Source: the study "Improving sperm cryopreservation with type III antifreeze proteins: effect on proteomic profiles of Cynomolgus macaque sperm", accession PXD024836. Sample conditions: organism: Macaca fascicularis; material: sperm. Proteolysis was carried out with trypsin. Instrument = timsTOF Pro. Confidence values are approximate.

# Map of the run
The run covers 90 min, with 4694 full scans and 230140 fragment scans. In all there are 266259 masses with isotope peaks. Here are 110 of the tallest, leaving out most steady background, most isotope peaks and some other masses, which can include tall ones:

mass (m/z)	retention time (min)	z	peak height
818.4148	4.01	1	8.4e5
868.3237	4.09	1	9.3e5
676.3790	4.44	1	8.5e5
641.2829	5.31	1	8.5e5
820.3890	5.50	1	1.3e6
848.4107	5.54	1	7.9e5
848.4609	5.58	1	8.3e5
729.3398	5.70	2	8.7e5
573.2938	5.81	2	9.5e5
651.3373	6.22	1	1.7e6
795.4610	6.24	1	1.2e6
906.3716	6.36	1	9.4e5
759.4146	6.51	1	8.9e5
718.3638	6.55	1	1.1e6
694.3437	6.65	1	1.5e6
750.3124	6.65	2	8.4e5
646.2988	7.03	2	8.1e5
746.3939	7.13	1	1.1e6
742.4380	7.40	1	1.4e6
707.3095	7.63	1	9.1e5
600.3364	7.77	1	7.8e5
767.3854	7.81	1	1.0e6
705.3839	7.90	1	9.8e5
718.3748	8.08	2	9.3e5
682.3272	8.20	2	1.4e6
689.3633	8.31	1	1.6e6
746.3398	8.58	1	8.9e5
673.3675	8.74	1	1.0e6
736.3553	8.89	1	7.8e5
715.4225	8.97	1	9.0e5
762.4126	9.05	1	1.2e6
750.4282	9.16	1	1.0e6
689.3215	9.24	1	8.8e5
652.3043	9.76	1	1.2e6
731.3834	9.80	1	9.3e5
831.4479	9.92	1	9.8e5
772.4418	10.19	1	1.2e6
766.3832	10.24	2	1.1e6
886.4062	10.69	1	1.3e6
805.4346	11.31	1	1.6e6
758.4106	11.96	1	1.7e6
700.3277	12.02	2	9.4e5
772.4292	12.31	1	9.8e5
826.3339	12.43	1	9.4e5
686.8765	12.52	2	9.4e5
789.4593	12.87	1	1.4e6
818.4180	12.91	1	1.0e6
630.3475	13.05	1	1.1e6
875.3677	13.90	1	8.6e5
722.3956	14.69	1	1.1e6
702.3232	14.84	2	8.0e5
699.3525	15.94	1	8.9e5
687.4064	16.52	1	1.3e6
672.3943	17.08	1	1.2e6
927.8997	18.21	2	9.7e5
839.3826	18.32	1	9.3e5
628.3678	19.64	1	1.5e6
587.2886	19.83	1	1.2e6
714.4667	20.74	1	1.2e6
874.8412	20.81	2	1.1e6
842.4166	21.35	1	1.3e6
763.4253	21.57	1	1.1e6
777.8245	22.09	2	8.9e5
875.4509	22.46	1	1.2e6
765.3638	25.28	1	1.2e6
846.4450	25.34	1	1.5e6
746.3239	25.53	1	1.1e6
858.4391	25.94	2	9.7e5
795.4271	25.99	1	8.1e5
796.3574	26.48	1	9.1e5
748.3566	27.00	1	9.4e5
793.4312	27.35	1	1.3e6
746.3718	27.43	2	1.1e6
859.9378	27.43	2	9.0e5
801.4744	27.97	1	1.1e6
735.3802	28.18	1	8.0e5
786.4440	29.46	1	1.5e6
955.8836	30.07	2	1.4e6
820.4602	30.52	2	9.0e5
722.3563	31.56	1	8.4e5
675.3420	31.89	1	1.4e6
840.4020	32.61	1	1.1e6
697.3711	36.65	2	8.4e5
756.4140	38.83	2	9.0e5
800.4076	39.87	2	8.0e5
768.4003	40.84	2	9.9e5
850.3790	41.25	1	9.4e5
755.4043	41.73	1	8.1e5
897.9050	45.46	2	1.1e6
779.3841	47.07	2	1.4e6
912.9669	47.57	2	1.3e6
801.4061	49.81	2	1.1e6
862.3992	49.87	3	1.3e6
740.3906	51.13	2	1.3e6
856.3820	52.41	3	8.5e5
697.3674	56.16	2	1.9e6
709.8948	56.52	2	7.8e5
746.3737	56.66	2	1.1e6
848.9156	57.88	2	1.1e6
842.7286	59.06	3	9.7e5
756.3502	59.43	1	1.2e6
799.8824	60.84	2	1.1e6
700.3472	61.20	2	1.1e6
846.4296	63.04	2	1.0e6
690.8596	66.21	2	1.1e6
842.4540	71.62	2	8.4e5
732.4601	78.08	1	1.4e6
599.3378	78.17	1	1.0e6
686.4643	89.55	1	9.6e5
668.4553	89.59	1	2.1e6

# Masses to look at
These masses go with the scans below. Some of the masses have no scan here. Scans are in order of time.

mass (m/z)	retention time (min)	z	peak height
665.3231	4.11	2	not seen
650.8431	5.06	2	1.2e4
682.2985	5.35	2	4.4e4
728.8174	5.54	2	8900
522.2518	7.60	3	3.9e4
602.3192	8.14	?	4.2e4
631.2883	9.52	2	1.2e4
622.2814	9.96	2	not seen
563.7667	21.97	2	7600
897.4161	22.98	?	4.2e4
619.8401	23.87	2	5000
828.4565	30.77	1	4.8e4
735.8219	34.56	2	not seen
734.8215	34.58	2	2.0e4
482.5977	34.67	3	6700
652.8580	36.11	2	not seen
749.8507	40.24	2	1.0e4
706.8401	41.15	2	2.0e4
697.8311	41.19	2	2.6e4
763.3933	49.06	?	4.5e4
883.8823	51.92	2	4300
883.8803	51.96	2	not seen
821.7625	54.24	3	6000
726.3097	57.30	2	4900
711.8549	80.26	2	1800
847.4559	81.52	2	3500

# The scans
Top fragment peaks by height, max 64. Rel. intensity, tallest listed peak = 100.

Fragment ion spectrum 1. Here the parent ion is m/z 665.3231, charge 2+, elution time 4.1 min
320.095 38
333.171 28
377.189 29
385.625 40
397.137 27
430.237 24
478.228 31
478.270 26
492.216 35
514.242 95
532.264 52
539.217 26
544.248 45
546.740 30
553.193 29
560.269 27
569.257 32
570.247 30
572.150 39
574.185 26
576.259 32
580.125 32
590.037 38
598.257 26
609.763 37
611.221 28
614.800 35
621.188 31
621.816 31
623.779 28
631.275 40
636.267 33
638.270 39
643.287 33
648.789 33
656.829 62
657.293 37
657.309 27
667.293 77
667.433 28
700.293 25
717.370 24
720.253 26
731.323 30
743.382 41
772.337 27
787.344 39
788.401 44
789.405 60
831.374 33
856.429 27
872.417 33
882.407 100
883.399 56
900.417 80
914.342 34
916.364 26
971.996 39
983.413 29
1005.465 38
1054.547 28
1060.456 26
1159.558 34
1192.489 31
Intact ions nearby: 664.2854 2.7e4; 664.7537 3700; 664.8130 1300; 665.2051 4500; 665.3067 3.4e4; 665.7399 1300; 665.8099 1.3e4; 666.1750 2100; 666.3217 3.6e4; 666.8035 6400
Best match: [Glu->pyro-Glu]-EVGHHASSIPDAK
Chance of being right: 0.25
Assigned peaks:
333.171  y3+
560.269  y11++
700.293  b7+
717.370  y7+
787.344  b8+
788.401  y8+
882.407  b9-H2O+
900.417  b9+

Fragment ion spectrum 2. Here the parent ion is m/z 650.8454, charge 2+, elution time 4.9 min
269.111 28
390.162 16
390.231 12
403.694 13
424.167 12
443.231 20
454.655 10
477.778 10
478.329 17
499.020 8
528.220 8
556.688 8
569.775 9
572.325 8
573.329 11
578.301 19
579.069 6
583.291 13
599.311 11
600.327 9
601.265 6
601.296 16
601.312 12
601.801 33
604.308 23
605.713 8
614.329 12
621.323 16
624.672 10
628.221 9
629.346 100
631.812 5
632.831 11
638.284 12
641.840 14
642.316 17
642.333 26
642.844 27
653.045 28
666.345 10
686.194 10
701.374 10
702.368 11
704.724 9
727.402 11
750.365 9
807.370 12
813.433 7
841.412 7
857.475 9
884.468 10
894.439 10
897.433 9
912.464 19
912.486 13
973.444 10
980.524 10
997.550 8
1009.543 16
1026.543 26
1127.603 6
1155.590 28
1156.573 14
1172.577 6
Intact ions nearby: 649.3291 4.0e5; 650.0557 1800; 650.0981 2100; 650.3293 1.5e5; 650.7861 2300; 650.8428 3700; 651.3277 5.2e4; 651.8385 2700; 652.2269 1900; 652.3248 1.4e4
Best match: GTK[Carbamyl]NRPGSALEK
Chance of being right: 0.25
Other possibilities: [Carbamyl]-GTKNRPGSALEK (confidence 0.10)
Same sequence; the site is what is uncertain.
Assigned peaks, assuming the first:
583.291  b5-NH3+
600.327  b5+
641.840  parent-H2O++
642.333  parent-NH3++
701.374  y7+
841.412  b8+
857.475  y8+
894.439  b9-H2O+
912.464  b9+

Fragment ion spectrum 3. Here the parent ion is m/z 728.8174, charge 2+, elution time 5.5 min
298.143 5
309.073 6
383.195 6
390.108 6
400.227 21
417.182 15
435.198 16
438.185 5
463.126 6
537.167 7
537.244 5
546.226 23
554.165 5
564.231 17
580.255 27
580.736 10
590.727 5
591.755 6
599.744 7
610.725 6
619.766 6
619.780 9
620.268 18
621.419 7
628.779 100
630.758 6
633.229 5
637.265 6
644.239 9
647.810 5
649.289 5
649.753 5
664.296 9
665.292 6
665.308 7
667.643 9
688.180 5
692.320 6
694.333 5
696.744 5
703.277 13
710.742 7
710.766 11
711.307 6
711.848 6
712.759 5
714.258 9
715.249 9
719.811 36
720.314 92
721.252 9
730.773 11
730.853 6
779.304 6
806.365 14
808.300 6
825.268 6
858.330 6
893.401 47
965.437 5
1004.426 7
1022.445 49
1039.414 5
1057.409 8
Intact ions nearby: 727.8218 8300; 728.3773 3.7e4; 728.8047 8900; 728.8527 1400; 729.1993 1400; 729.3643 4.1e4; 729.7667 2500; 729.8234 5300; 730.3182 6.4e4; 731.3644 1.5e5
Best match: EAPHESNYEPQR
Chance of being right: 0.99
Assigned peaks:
383.195  y3-NH3+
400.227  y3+
417.182  b4-H2O+
435.198  b4+
546.226  b5-H2O+
564.231  b5+
580.255  y9++
619.780  y10-H2O++
620.268  y10-NH3++
628.779  y10++
664.296  y11++
692.320  y5+
719.811  parent-H2O++
720.314  parent-NH3++
806.365  y6+
893.401  y7+
1004.426  y8-H2O+
1022.445  y8+
1039.414  b9-H2O+
1057.409  b9+

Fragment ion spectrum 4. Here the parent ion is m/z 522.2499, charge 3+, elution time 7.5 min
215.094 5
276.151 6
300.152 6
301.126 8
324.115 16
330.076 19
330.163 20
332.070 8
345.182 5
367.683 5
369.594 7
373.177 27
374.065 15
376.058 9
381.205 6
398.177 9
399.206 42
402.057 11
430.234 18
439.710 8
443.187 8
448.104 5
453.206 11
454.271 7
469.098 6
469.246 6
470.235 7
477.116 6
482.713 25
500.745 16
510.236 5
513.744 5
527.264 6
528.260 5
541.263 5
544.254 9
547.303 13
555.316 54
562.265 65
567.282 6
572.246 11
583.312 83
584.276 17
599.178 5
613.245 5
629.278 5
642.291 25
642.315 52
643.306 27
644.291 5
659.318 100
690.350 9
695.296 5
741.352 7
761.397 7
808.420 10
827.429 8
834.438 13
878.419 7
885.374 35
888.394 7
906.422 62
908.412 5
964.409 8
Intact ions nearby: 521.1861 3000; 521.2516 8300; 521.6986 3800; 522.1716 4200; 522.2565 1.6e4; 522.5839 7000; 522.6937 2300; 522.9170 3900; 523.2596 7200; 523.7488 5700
Best match: TDRPLPEN[Ammonia-loss]PYHSR
Chance of being right: 0.70
Assigned peaks:
301.126  int(YH)
324.115  int(PEN[Ammonia-loss])
330.163  y5++
345.182  a3+
373.177  b3+
398.177  int(PYH)
399.206  y3+
443.187  y7++
453.206  b4-NH3+
470.235  b4+
482.713  y8-H2O++
544.254  y4-H2O+
555.316  a5+
562.265  y4+
583.312  b5+
642.291  y5-NH3+
659.318  y5+
885.374  y7+
906.422  b8+
964.409  y8-H2O+

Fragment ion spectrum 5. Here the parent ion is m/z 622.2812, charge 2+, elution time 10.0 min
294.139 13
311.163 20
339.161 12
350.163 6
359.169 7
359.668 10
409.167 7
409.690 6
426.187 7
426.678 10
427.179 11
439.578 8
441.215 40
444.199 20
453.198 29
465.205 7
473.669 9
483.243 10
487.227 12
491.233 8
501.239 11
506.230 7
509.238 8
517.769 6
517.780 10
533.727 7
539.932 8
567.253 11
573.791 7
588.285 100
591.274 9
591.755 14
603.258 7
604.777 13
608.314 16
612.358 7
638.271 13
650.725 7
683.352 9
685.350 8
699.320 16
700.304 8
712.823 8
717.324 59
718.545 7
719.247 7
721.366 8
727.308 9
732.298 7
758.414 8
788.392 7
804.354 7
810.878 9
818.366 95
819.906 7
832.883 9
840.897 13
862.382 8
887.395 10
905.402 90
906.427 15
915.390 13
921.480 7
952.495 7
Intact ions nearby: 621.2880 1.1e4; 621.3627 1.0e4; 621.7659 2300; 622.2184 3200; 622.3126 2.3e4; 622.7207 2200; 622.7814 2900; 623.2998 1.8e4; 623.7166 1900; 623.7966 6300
Best match: [Glu->pyro-Glu]-ENISTEFHER
Chance of being right: 0.75
Assigned peaks:
311.163  a3+
339.161  b3+
350.163  y5-H2O++
359.169  y5++
409.167  b4-NH3+
409.690  y6++
426.187  b4+
441.215  y3+
444.199  y7-H2O++
453.198  y7++
501.239  y8-NH3++
509.238  b5-H2O+
588.285  y4+
638.271  b6-H2O+
699.320  y5-H2O+
700.304  y5-NH3+
717.324  y5+
818.366  y6+
887.395  y7-H2O+
905.402  y7+

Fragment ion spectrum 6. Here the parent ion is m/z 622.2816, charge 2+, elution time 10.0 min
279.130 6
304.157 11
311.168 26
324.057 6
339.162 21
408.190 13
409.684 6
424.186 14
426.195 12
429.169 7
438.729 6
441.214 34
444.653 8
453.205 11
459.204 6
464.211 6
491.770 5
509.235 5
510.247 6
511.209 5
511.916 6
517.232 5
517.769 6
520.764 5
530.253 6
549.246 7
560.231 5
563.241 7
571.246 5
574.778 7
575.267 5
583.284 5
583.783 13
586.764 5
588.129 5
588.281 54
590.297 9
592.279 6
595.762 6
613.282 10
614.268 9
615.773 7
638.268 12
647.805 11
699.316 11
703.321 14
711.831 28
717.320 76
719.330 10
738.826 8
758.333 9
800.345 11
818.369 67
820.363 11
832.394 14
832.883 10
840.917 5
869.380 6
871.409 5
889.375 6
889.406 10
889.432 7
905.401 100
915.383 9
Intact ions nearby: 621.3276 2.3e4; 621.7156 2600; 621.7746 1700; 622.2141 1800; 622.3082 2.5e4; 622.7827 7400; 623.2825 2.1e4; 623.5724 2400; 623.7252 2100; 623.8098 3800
Best match: [Glu->pyro-Glu]-ENISTEFHER
Chance of being right: 0.75
Assigned peaks:
304.157  y2+
311.168  a3+
339.162  b3+
409.684  y6++
424.186  y3-NH3+
426.195  b4+
441.214  y3+
453.205  y7++
509.235  b5-H2O+
588.281  y4+
613.282  parent-H2O++
638.268  b6-H2O+
699.316  y5-H2O+
717.320  y5+
818.369  y6+
905.401  y7+

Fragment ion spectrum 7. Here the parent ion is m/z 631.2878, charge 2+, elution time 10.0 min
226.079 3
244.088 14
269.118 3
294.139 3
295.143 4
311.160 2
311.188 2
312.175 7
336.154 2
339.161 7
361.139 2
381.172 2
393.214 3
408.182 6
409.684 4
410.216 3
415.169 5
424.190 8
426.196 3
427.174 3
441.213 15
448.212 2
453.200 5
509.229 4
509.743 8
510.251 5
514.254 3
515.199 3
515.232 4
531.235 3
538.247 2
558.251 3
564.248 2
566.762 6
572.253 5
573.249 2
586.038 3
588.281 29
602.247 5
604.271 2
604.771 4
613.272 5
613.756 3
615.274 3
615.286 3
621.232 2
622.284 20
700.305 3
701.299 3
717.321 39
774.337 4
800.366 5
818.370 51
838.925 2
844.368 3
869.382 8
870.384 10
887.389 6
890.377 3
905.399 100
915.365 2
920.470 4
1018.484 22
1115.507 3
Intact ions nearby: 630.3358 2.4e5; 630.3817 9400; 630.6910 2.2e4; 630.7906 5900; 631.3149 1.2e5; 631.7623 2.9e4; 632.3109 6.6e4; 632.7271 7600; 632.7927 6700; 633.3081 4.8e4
Best match: ENISTEFHER
Chance of being right: 0.99
Assigned peaks:
226.079  b2-H2O+
244.088  b2+
339.161  b3-H2O+
409.684  y6++
424.190  y3-NH3+
426.196  b4-H2O+
427.174  b4-NH3+
441.213  y3+
453.200  y7++
509.743  y8++
558.251  y9-NH3++
566.762  y9++
588.281  y4+
622.284  parent-H2O++
700.305  y5-NH3+
717.321  y5+
800.366  y6-H2O+
818.370  y6+
887.389  y7-H2O+
905.399  y7+
1018.484  y8+
1115.507  y9-NH3+

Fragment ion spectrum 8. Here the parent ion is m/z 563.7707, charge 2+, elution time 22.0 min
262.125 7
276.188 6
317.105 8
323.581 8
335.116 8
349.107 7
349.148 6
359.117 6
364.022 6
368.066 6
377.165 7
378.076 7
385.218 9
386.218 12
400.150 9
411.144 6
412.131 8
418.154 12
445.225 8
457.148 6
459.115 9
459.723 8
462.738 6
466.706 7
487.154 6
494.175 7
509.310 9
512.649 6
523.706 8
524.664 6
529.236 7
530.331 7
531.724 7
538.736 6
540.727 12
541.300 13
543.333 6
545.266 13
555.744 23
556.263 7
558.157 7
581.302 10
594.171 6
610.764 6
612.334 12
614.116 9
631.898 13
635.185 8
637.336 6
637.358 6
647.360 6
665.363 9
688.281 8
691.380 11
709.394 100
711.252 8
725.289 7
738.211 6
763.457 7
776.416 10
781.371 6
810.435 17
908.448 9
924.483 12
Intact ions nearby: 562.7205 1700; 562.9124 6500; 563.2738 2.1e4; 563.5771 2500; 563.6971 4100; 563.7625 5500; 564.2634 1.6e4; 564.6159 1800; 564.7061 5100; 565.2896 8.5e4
Best match: SDNTPAGVTHK
Chance of being right: 0.99
Assigned peaks:
317.105  b3+
385.218  y3+
400.150  b4-H2O+
418.154  b4+
462.738  y9++
541.300  y5+
612.334  y6+
691.380  y7-H2O+
709.394  y7+
725.289  b8-NH3+
810.435  y8+
924.483  y9+

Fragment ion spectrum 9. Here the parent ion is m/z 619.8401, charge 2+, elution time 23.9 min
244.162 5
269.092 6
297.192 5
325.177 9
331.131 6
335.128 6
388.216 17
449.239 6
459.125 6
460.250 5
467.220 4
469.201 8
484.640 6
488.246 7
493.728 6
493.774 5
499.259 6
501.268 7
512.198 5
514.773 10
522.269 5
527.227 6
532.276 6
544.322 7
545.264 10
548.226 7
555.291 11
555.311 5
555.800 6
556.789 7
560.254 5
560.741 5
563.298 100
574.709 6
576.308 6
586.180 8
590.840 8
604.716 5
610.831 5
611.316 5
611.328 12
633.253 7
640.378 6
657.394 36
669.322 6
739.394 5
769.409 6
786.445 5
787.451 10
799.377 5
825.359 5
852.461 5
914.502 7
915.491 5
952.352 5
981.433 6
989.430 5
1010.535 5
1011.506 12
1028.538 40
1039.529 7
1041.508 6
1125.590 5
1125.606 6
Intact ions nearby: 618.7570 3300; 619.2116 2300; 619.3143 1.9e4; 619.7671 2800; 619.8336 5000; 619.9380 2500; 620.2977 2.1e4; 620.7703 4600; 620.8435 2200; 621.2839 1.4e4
Best match: LPNQELRPGSK
Chance of being right: 0.99
Assigned peaks:
297.192  a3+
388.216  y4+
449.239  y8-NH3++
469.201  int(PNQE)
514.773  y9++
544.322  y5+
563.298  y10++
610.831  parent-H2O++
611.328  parent-NH3++
640.378  y6-NH3+
657.394  y6+
769.409  y7-NH3+
786.445  y7+
914.502  y8+
1010.535  y9-H2O+
1011.506  y9-NH3+
1028.538  y9+
1125.606  y10+

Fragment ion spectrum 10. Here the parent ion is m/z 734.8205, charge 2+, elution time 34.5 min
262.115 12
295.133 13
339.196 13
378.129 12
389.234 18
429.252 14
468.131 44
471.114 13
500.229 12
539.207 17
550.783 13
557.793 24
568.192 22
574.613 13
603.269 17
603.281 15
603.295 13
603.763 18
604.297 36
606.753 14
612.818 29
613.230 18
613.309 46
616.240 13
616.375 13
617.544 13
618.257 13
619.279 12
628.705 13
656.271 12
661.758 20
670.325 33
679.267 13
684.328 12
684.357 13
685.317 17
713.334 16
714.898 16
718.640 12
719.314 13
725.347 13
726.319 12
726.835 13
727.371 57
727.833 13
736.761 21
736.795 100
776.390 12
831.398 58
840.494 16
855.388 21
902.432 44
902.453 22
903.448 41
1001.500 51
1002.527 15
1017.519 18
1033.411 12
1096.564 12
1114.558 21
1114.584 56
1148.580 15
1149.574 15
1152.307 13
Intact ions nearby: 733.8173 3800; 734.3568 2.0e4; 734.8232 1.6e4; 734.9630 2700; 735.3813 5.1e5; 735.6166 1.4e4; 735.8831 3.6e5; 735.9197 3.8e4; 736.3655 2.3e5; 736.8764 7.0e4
Best match: C[Carbamidomethyl]C[Carbamidomethyl]FVALDPTEEK
Chance of being right: 0.90
Assigned peaks:
468.131  b3+
603.295  y5+
726.319  parent-NH3++
831.398  y7+
902.453  y8+
1001.500  y9+
1148.580  y10+
1149.574  y10+ M+1

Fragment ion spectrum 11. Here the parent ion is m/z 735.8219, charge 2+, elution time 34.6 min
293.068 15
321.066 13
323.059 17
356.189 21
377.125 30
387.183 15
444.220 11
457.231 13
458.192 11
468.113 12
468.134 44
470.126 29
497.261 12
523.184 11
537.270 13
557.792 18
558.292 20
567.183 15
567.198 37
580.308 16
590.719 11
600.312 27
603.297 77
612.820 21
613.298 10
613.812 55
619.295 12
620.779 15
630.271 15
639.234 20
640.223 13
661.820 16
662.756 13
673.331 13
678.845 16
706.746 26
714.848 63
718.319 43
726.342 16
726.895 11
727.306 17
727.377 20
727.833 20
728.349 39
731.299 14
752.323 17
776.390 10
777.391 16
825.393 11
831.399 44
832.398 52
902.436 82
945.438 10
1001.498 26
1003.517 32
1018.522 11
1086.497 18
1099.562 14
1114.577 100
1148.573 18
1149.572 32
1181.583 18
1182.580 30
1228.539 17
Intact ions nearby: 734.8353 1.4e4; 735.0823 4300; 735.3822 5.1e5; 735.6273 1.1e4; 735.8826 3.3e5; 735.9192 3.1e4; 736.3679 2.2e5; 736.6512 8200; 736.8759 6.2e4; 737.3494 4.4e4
Best match: C[Carbamidomethyl]C[Carbamidomethyl]FVALDPTEEK picked at isotope +2
Chance of being right: 0.99
Assigned peaks:
293.068  a2+
321.066  b2+
387.183  y3-H2O+
468.134  b3+
567.198  b4+
603.297  y5+
718.319  y6+
831.399  y7+
832.398  y7+ M+1
902.436  y8+
1001.498  y9+
1148.573  y10+
1149.572  y10+ M+1

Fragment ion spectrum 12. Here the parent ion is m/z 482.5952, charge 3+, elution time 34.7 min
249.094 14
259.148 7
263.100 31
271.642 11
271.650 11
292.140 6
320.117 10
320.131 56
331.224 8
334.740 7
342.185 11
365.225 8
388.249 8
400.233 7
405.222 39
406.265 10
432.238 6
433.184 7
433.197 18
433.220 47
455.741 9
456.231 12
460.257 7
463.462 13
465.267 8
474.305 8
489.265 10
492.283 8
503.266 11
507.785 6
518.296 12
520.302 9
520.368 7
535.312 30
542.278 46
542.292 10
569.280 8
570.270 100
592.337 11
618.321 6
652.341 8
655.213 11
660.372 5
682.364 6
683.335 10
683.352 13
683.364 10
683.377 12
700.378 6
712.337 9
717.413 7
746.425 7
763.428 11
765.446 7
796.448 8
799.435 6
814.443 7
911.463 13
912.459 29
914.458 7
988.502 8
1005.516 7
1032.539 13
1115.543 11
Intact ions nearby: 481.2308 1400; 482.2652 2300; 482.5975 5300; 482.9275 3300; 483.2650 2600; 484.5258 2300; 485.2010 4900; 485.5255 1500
Best match: [Gln->pyro-Glu]-QHAIHIIDFGLAK
Chance of being right: 0.99
Assigned peaks:
249.094  b2+
292.140  a3+
320.131  b3+
331.224  y3+
342.185  b6++
388.249  y4+
405.222  a4+
433.220  b4+
456.231  b8++
489.265  int(IIDF)
518.296  y5-NH3+
535.312  y5+
542.278  a5+
570.270  b5+
683.364  b6+
763.428  y7+
796.448  b7+
911.463  b8+
1115.543  b10+

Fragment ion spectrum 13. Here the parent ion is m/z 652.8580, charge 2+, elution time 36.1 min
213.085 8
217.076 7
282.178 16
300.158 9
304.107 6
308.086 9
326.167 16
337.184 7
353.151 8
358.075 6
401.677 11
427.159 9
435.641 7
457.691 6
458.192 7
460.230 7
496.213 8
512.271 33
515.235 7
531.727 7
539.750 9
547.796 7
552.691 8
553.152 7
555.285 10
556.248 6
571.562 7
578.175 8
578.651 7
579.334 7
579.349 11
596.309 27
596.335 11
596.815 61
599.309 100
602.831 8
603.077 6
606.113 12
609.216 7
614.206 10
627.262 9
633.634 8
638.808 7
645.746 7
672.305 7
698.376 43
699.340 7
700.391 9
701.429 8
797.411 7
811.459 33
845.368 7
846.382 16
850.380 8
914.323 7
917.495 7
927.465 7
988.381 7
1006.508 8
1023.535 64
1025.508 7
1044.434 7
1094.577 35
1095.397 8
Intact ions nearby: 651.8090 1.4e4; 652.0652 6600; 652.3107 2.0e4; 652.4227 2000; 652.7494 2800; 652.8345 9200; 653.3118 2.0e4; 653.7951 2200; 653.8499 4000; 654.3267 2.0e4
Best match: IPAPDIVPTPER
Chance of being right: 0.90
Assigned peaks:
282.178  b3+
326.167  int(PDI)
512.271  y9++
599.309  y5+
698.376  y6+
811.459  y7+
1006.508  y9-NH3+
1023.535  y9+
1094.577  y10+

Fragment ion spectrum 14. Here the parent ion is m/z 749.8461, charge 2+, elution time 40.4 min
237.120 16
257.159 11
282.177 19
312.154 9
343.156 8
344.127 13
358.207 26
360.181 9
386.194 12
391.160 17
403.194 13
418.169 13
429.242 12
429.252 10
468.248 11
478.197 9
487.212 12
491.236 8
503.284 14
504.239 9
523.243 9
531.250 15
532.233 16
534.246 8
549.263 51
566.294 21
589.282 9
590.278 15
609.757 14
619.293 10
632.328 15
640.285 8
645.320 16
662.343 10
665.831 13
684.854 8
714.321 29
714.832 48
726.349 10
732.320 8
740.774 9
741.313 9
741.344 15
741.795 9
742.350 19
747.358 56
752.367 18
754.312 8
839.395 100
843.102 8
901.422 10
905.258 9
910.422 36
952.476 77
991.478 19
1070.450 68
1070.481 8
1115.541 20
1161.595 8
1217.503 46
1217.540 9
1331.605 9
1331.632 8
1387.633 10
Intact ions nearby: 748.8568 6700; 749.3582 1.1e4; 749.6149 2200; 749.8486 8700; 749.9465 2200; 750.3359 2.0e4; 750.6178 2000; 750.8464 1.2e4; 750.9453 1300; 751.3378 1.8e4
Best match: APIFC[Carbamidomethyl]YDEINTR
Chance of being right: 0.99
Assigned peaks:
282.177  b3+
429.252  b4+
503.284  y4+
589.282  b5+
632.328  y5+
714.321  y11++
741.344  parent-NH3++
747.358  y6+
910.422  y7+
1070.450  y8+
1217.540  y9+

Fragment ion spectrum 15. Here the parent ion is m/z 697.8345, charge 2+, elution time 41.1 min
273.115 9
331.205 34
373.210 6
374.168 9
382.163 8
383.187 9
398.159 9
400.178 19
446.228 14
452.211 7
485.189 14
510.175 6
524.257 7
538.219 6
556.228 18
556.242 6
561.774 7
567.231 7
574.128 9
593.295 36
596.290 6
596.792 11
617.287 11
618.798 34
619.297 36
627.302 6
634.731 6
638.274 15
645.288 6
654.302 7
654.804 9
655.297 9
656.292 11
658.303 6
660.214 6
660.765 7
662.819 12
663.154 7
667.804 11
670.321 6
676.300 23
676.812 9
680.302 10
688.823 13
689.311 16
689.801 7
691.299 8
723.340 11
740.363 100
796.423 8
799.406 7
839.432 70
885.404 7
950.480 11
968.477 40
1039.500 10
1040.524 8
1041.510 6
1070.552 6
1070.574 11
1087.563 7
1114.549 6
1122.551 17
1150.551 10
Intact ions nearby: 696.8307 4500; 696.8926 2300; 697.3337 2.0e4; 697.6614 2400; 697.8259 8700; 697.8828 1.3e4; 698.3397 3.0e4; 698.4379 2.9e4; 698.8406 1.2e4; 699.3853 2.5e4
Best match: ASNT[Dehydrated]AEVFFDGVR
Chance of being right: 0.90
Assigned peaks:
273.115  b3+
331.205  y3+
383.187  int(T[Dehydrated]AEV)
398.159  int(NT[Dehydrated]AE)
446.228  y4+
538.219  b6-H2O+
556.242  b6+
561.774  y10++
593.295  y5+
618.798  y11++
619.297  y11++ M+1
627.302  a7+
638.274  b7-NH3+
655.297  b7+
688.823  parent-H2O++
689.311  parent-NH3++
723.340  y6-NH3+
740.363  y6+
839.432  y7+
950.480  y8-H2O+
968.477  y8+
1039.500  y9+
1122.551  y10+

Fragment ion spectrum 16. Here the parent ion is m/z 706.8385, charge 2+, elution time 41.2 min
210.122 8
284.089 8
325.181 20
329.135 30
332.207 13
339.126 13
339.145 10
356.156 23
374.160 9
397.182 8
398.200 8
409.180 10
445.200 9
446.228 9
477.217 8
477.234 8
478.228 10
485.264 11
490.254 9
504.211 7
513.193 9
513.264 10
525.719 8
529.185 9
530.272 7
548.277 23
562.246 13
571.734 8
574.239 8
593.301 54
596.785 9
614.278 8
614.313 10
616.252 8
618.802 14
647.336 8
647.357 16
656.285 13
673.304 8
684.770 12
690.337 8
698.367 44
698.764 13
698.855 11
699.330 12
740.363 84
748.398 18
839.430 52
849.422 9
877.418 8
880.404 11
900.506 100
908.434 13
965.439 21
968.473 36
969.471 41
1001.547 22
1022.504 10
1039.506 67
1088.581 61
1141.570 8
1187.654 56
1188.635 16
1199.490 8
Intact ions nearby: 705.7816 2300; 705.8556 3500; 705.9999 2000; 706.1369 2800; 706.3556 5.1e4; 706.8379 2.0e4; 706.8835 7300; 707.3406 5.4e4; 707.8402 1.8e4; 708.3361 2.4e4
Compared with scan 15, the neutral mass is about 18.01 Da heavier. The peaks in common include that scan's y4+, y5+, y6+, y7+, y8+ and y9+. Moved by the same mass: that scan's b6+ to 574.239, b7+ to 673.304.
Best match: ASNTAEVFFDGVR
Chance of being right: 0.99
Assigned peaks:
356.156  b4-H2O+
374.160  b4+
445.200  b5+
446.228  y4+
574.239  b6+
593.301  y5+
618.802  y11-H2O++
656.285  b7-NH3+
673.304  b7+
740.363  y6+
839.430  y7+
968.473  y8+
969.471  y8+ M+1
1039.506  y9+

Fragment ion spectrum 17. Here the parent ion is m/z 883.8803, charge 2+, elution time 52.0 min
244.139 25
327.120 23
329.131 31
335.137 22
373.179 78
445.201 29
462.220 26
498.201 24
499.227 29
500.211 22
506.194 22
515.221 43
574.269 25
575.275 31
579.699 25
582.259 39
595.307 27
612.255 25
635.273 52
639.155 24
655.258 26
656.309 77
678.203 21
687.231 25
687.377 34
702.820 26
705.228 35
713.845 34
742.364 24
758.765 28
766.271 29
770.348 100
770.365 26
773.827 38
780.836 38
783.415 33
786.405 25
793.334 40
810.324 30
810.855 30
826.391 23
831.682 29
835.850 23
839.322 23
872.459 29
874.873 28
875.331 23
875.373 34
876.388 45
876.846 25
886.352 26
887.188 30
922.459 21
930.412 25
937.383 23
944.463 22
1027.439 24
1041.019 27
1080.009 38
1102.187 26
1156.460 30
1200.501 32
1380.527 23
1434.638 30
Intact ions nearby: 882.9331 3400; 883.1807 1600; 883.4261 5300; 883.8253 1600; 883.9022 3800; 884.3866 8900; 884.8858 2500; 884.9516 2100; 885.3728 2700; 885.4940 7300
Best match: SREPWNPC[Carbamidomethyl]ELYQGM
Chance of being right: 0.99
Assigned peaks:
244.139  b2+
335.137  y3+
373.179  b3+
498.201  y4+
656.309  b5+
742.364  a6+
770.365  b6+
780.836  b12++
874.873  parent-H2O++
875.373  parent-NH3++
1027.439  b8+

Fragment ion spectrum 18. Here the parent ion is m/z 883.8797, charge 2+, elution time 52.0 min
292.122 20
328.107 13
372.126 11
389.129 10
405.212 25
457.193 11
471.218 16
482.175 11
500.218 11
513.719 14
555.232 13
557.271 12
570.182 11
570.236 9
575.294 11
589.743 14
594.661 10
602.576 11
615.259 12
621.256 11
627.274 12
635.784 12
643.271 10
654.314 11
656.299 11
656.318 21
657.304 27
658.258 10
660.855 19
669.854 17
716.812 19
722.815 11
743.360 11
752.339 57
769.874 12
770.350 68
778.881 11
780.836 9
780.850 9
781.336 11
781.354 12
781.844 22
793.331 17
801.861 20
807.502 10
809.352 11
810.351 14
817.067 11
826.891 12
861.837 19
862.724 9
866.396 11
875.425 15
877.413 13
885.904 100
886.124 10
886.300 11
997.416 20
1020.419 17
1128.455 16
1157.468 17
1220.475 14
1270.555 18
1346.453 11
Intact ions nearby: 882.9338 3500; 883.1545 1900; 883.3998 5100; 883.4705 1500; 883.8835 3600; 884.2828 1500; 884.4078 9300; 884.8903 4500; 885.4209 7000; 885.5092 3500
Same precursor as scan 17 and at about the same time. The peaks in common include scan 17's b5+, b6+ and b12++.
Best match: SREPWNPC[Carbamidomethyl]ELYQGM
Chance of being right: 0.60
Assigned peaks:
405.212  int(LYQ)
500.218  int(PC[Carbamidomethyl]EL)
570.236  b9-NH3++
656.318  b5+
716.812  b11++
752.339  b6-H2O+
770.350  b6+
780.850  b12++
781.354  b12++ M+1
809.352  b13++
997.416  y8+

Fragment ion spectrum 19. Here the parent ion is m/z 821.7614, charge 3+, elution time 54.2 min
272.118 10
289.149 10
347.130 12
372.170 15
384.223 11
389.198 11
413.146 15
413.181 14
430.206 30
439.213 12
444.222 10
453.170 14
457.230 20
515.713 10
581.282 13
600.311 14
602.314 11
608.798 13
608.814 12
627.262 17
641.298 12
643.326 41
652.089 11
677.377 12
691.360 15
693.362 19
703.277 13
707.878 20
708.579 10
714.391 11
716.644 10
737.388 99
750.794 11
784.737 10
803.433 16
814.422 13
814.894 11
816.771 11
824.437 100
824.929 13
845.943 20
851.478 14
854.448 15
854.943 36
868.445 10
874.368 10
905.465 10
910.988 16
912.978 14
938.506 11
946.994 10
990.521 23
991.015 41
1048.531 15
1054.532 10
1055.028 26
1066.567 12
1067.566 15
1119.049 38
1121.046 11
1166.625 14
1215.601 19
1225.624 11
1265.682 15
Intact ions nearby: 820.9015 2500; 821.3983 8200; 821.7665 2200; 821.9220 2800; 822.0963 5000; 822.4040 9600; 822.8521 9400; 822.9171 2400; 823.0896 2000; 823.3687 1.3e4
Best match: LIEESAIDEVVVTNTIPHEVQK
Chance of being right: 0.90
Assigned peaks:
457.230  int(IDEV)
643.326  b6+
737.388  y6+
845.943  y15-NH3++
854.448  y15++
910.988  y16++
1048.531  y9-NH3+
1054.532  y19++
1119.049  y20++
1166.625  y10+
1265.682  y11+

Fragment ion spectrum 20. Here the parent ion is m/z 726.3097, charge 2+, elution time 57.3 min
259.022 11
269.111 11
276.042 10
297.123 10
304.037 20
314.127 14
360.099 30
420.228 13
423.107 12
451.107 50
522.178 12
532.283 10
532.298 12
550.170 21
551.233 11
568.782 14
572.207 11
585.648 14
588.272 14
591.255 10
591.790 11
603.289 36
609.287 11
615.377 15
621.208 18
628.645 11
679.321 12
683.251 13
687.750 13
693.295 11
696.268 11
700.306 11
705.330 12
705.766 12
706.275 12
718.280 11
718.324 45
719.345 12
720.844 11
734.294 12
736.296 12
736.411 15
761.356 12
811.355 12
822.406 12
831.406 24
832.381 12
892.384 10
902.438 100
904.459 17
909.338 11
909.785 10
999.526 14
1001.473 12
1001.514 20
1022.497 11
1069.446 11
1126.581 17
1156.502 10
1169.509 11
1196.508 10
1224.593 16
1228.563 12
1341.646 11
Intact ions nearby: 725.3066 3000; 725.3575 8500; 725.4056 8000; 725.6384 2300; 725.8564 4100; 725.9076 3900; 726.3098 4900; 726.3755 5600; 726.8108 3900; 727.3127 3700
Against scan 10, the neutral mass is about 17.02 Da lighter. The peaks in common include scan 10's y5+, y7+, y8+ and y9+. Moved by the same mass: that scan's b3+ to 451.107.
Best match: C[Pyro-carbamidomethyl]C[Carbamidomethyl]FVALDPTEEK
Chance of being right: 0.90
Assigned peaks:
276.042  a2+
304.037  b2+
423.107  a3+
451.107  b3+
522.178  a4+
550.170  b4+
603.289  y5+
621.208  b5+
700.306  y6-H2O+
718.324  y6+
734.294  b6+
831.406  y7+
902.438  y8+
1001.514  y9+

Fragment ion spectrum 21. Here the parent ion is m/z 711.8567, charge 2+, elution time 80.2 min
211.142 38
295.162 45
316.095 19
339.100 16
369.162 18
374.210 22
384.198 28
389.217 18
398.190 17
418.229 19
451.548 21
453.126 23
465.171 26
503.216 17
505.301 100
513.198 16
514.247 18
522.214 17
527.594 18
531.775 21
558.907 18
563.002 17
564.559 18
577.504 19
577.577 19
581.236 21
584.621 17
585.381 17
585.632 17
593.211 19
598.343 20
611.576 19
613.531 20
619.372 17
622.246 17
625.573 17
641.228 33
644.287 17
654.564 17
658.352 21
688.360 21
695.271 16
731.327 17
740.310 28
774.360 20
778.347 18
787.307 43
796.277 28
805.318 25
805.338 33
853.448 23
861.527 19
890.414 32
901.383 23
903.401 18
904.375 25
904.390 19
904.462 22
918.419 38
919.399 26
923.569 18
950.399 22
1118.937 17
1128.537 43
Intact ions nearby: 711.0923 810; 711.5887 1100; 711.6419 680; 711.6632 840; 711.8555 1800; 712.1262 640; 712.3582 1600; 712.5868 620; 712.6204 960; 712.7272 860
Best match: LFQEDDGIPLYL
Chance of being right: 0.65
Assigned peaks:
295.162  y2+
389.217  b3+
505.301  y4+
805.338  b7+
901.383  b8-NH3+
918.419  b8+

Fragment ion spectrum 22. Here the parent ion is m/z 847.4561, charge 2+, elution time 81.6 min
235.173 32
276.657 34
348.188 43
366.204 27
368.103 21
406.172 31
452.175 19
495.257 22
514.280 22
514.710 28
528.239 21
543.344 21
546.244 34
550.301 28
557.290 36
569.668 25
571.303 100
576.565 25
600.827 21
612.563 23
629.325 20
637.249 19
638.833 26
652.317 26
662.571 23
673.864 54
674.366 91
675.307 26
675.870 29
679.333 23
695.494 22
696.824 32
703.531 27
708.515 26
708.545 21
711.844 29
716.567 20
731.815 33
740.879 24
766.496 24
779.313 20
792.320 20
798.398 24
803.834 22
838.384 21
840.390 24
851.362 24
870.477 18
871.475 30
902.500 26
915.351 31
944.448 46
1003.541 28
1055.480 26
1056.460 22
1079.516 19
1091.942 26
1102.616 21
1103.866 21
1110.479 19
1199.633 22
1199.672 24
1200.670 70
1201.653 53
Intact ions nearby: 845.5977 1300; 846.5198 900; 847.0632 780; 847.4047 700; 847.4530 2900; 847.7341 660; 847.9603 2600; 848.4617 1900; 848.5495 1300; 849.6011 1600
Best match: SFLFPVTPDFSVLPK
Chance of being right: 0.80
Assigned peaks:
348.188  b3+
495.257  b4+
543.344  y5+
673.864  y12++
871.475  b8-H2O+
902.500  y8+
1003.541  y9+
1102.616  y10+
1199.672  y11+

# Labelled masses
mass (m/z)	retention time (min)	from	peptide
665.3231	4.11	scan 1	[Glu->pyro-Glu]-EVGHHASSIPDAK (only a guess)
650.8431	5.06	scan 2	GTK[Carbamyl]NRPGSALEK (only a guess)
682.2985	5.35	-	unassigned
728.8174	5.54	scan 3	EAPHESNYEPQR
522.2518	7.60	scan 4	TDRPLPEN[Ammonia-loss]PYHSR (uncertain)
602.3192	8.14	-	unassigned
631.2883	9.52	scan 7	ENISTEFHER
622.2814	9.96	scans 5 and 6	[Glu->pyro-Glu]-ENISTEFHER (uncertain)
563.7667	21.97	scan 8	SDNTPAGVTHK
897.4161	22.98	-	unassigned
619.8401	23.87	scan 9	LPNQELRPGSK
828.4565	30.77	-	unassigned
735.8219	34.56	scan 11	C[Carbamidomethyl]C[Carbamidomethyl]FVALDPTEEK picked at isotope +2
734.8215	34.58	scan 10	C[Carbamidomethyl]C[Carbamidomethyl]FVALDPTEEK
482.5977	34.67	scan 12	[Gln->pyro-Glu]-QHAIHIIDFGLAK
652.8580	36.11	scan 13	IPAPDIVPTPER
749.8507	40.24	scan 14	APIFC[Carbamidomethyl]YDEINTR
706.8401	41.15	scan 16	ASNTAEVFFDGVR
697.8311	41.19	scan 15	ASNT[Dehydrated]AEVFFDGVR
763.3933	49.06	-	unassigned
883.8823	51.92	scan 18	SREPWNPC[Carbamidomethyl]ELYQGM (uncertain)
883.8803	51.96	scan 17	SREPWNPC[Carbamidomethyl]ELYQGM
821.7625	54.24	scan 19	LIEESAIDEVVVTNTIPHEVQK
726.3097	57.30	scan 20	C[Pyro-carbamidomethyl]C[Carbamidomethyl]FVALDPTEEK
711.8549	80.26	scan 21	LFQEDDGIPLYL (uncertain)
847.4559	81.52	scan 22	SFLFPVTPDFSVLPK (uncertain)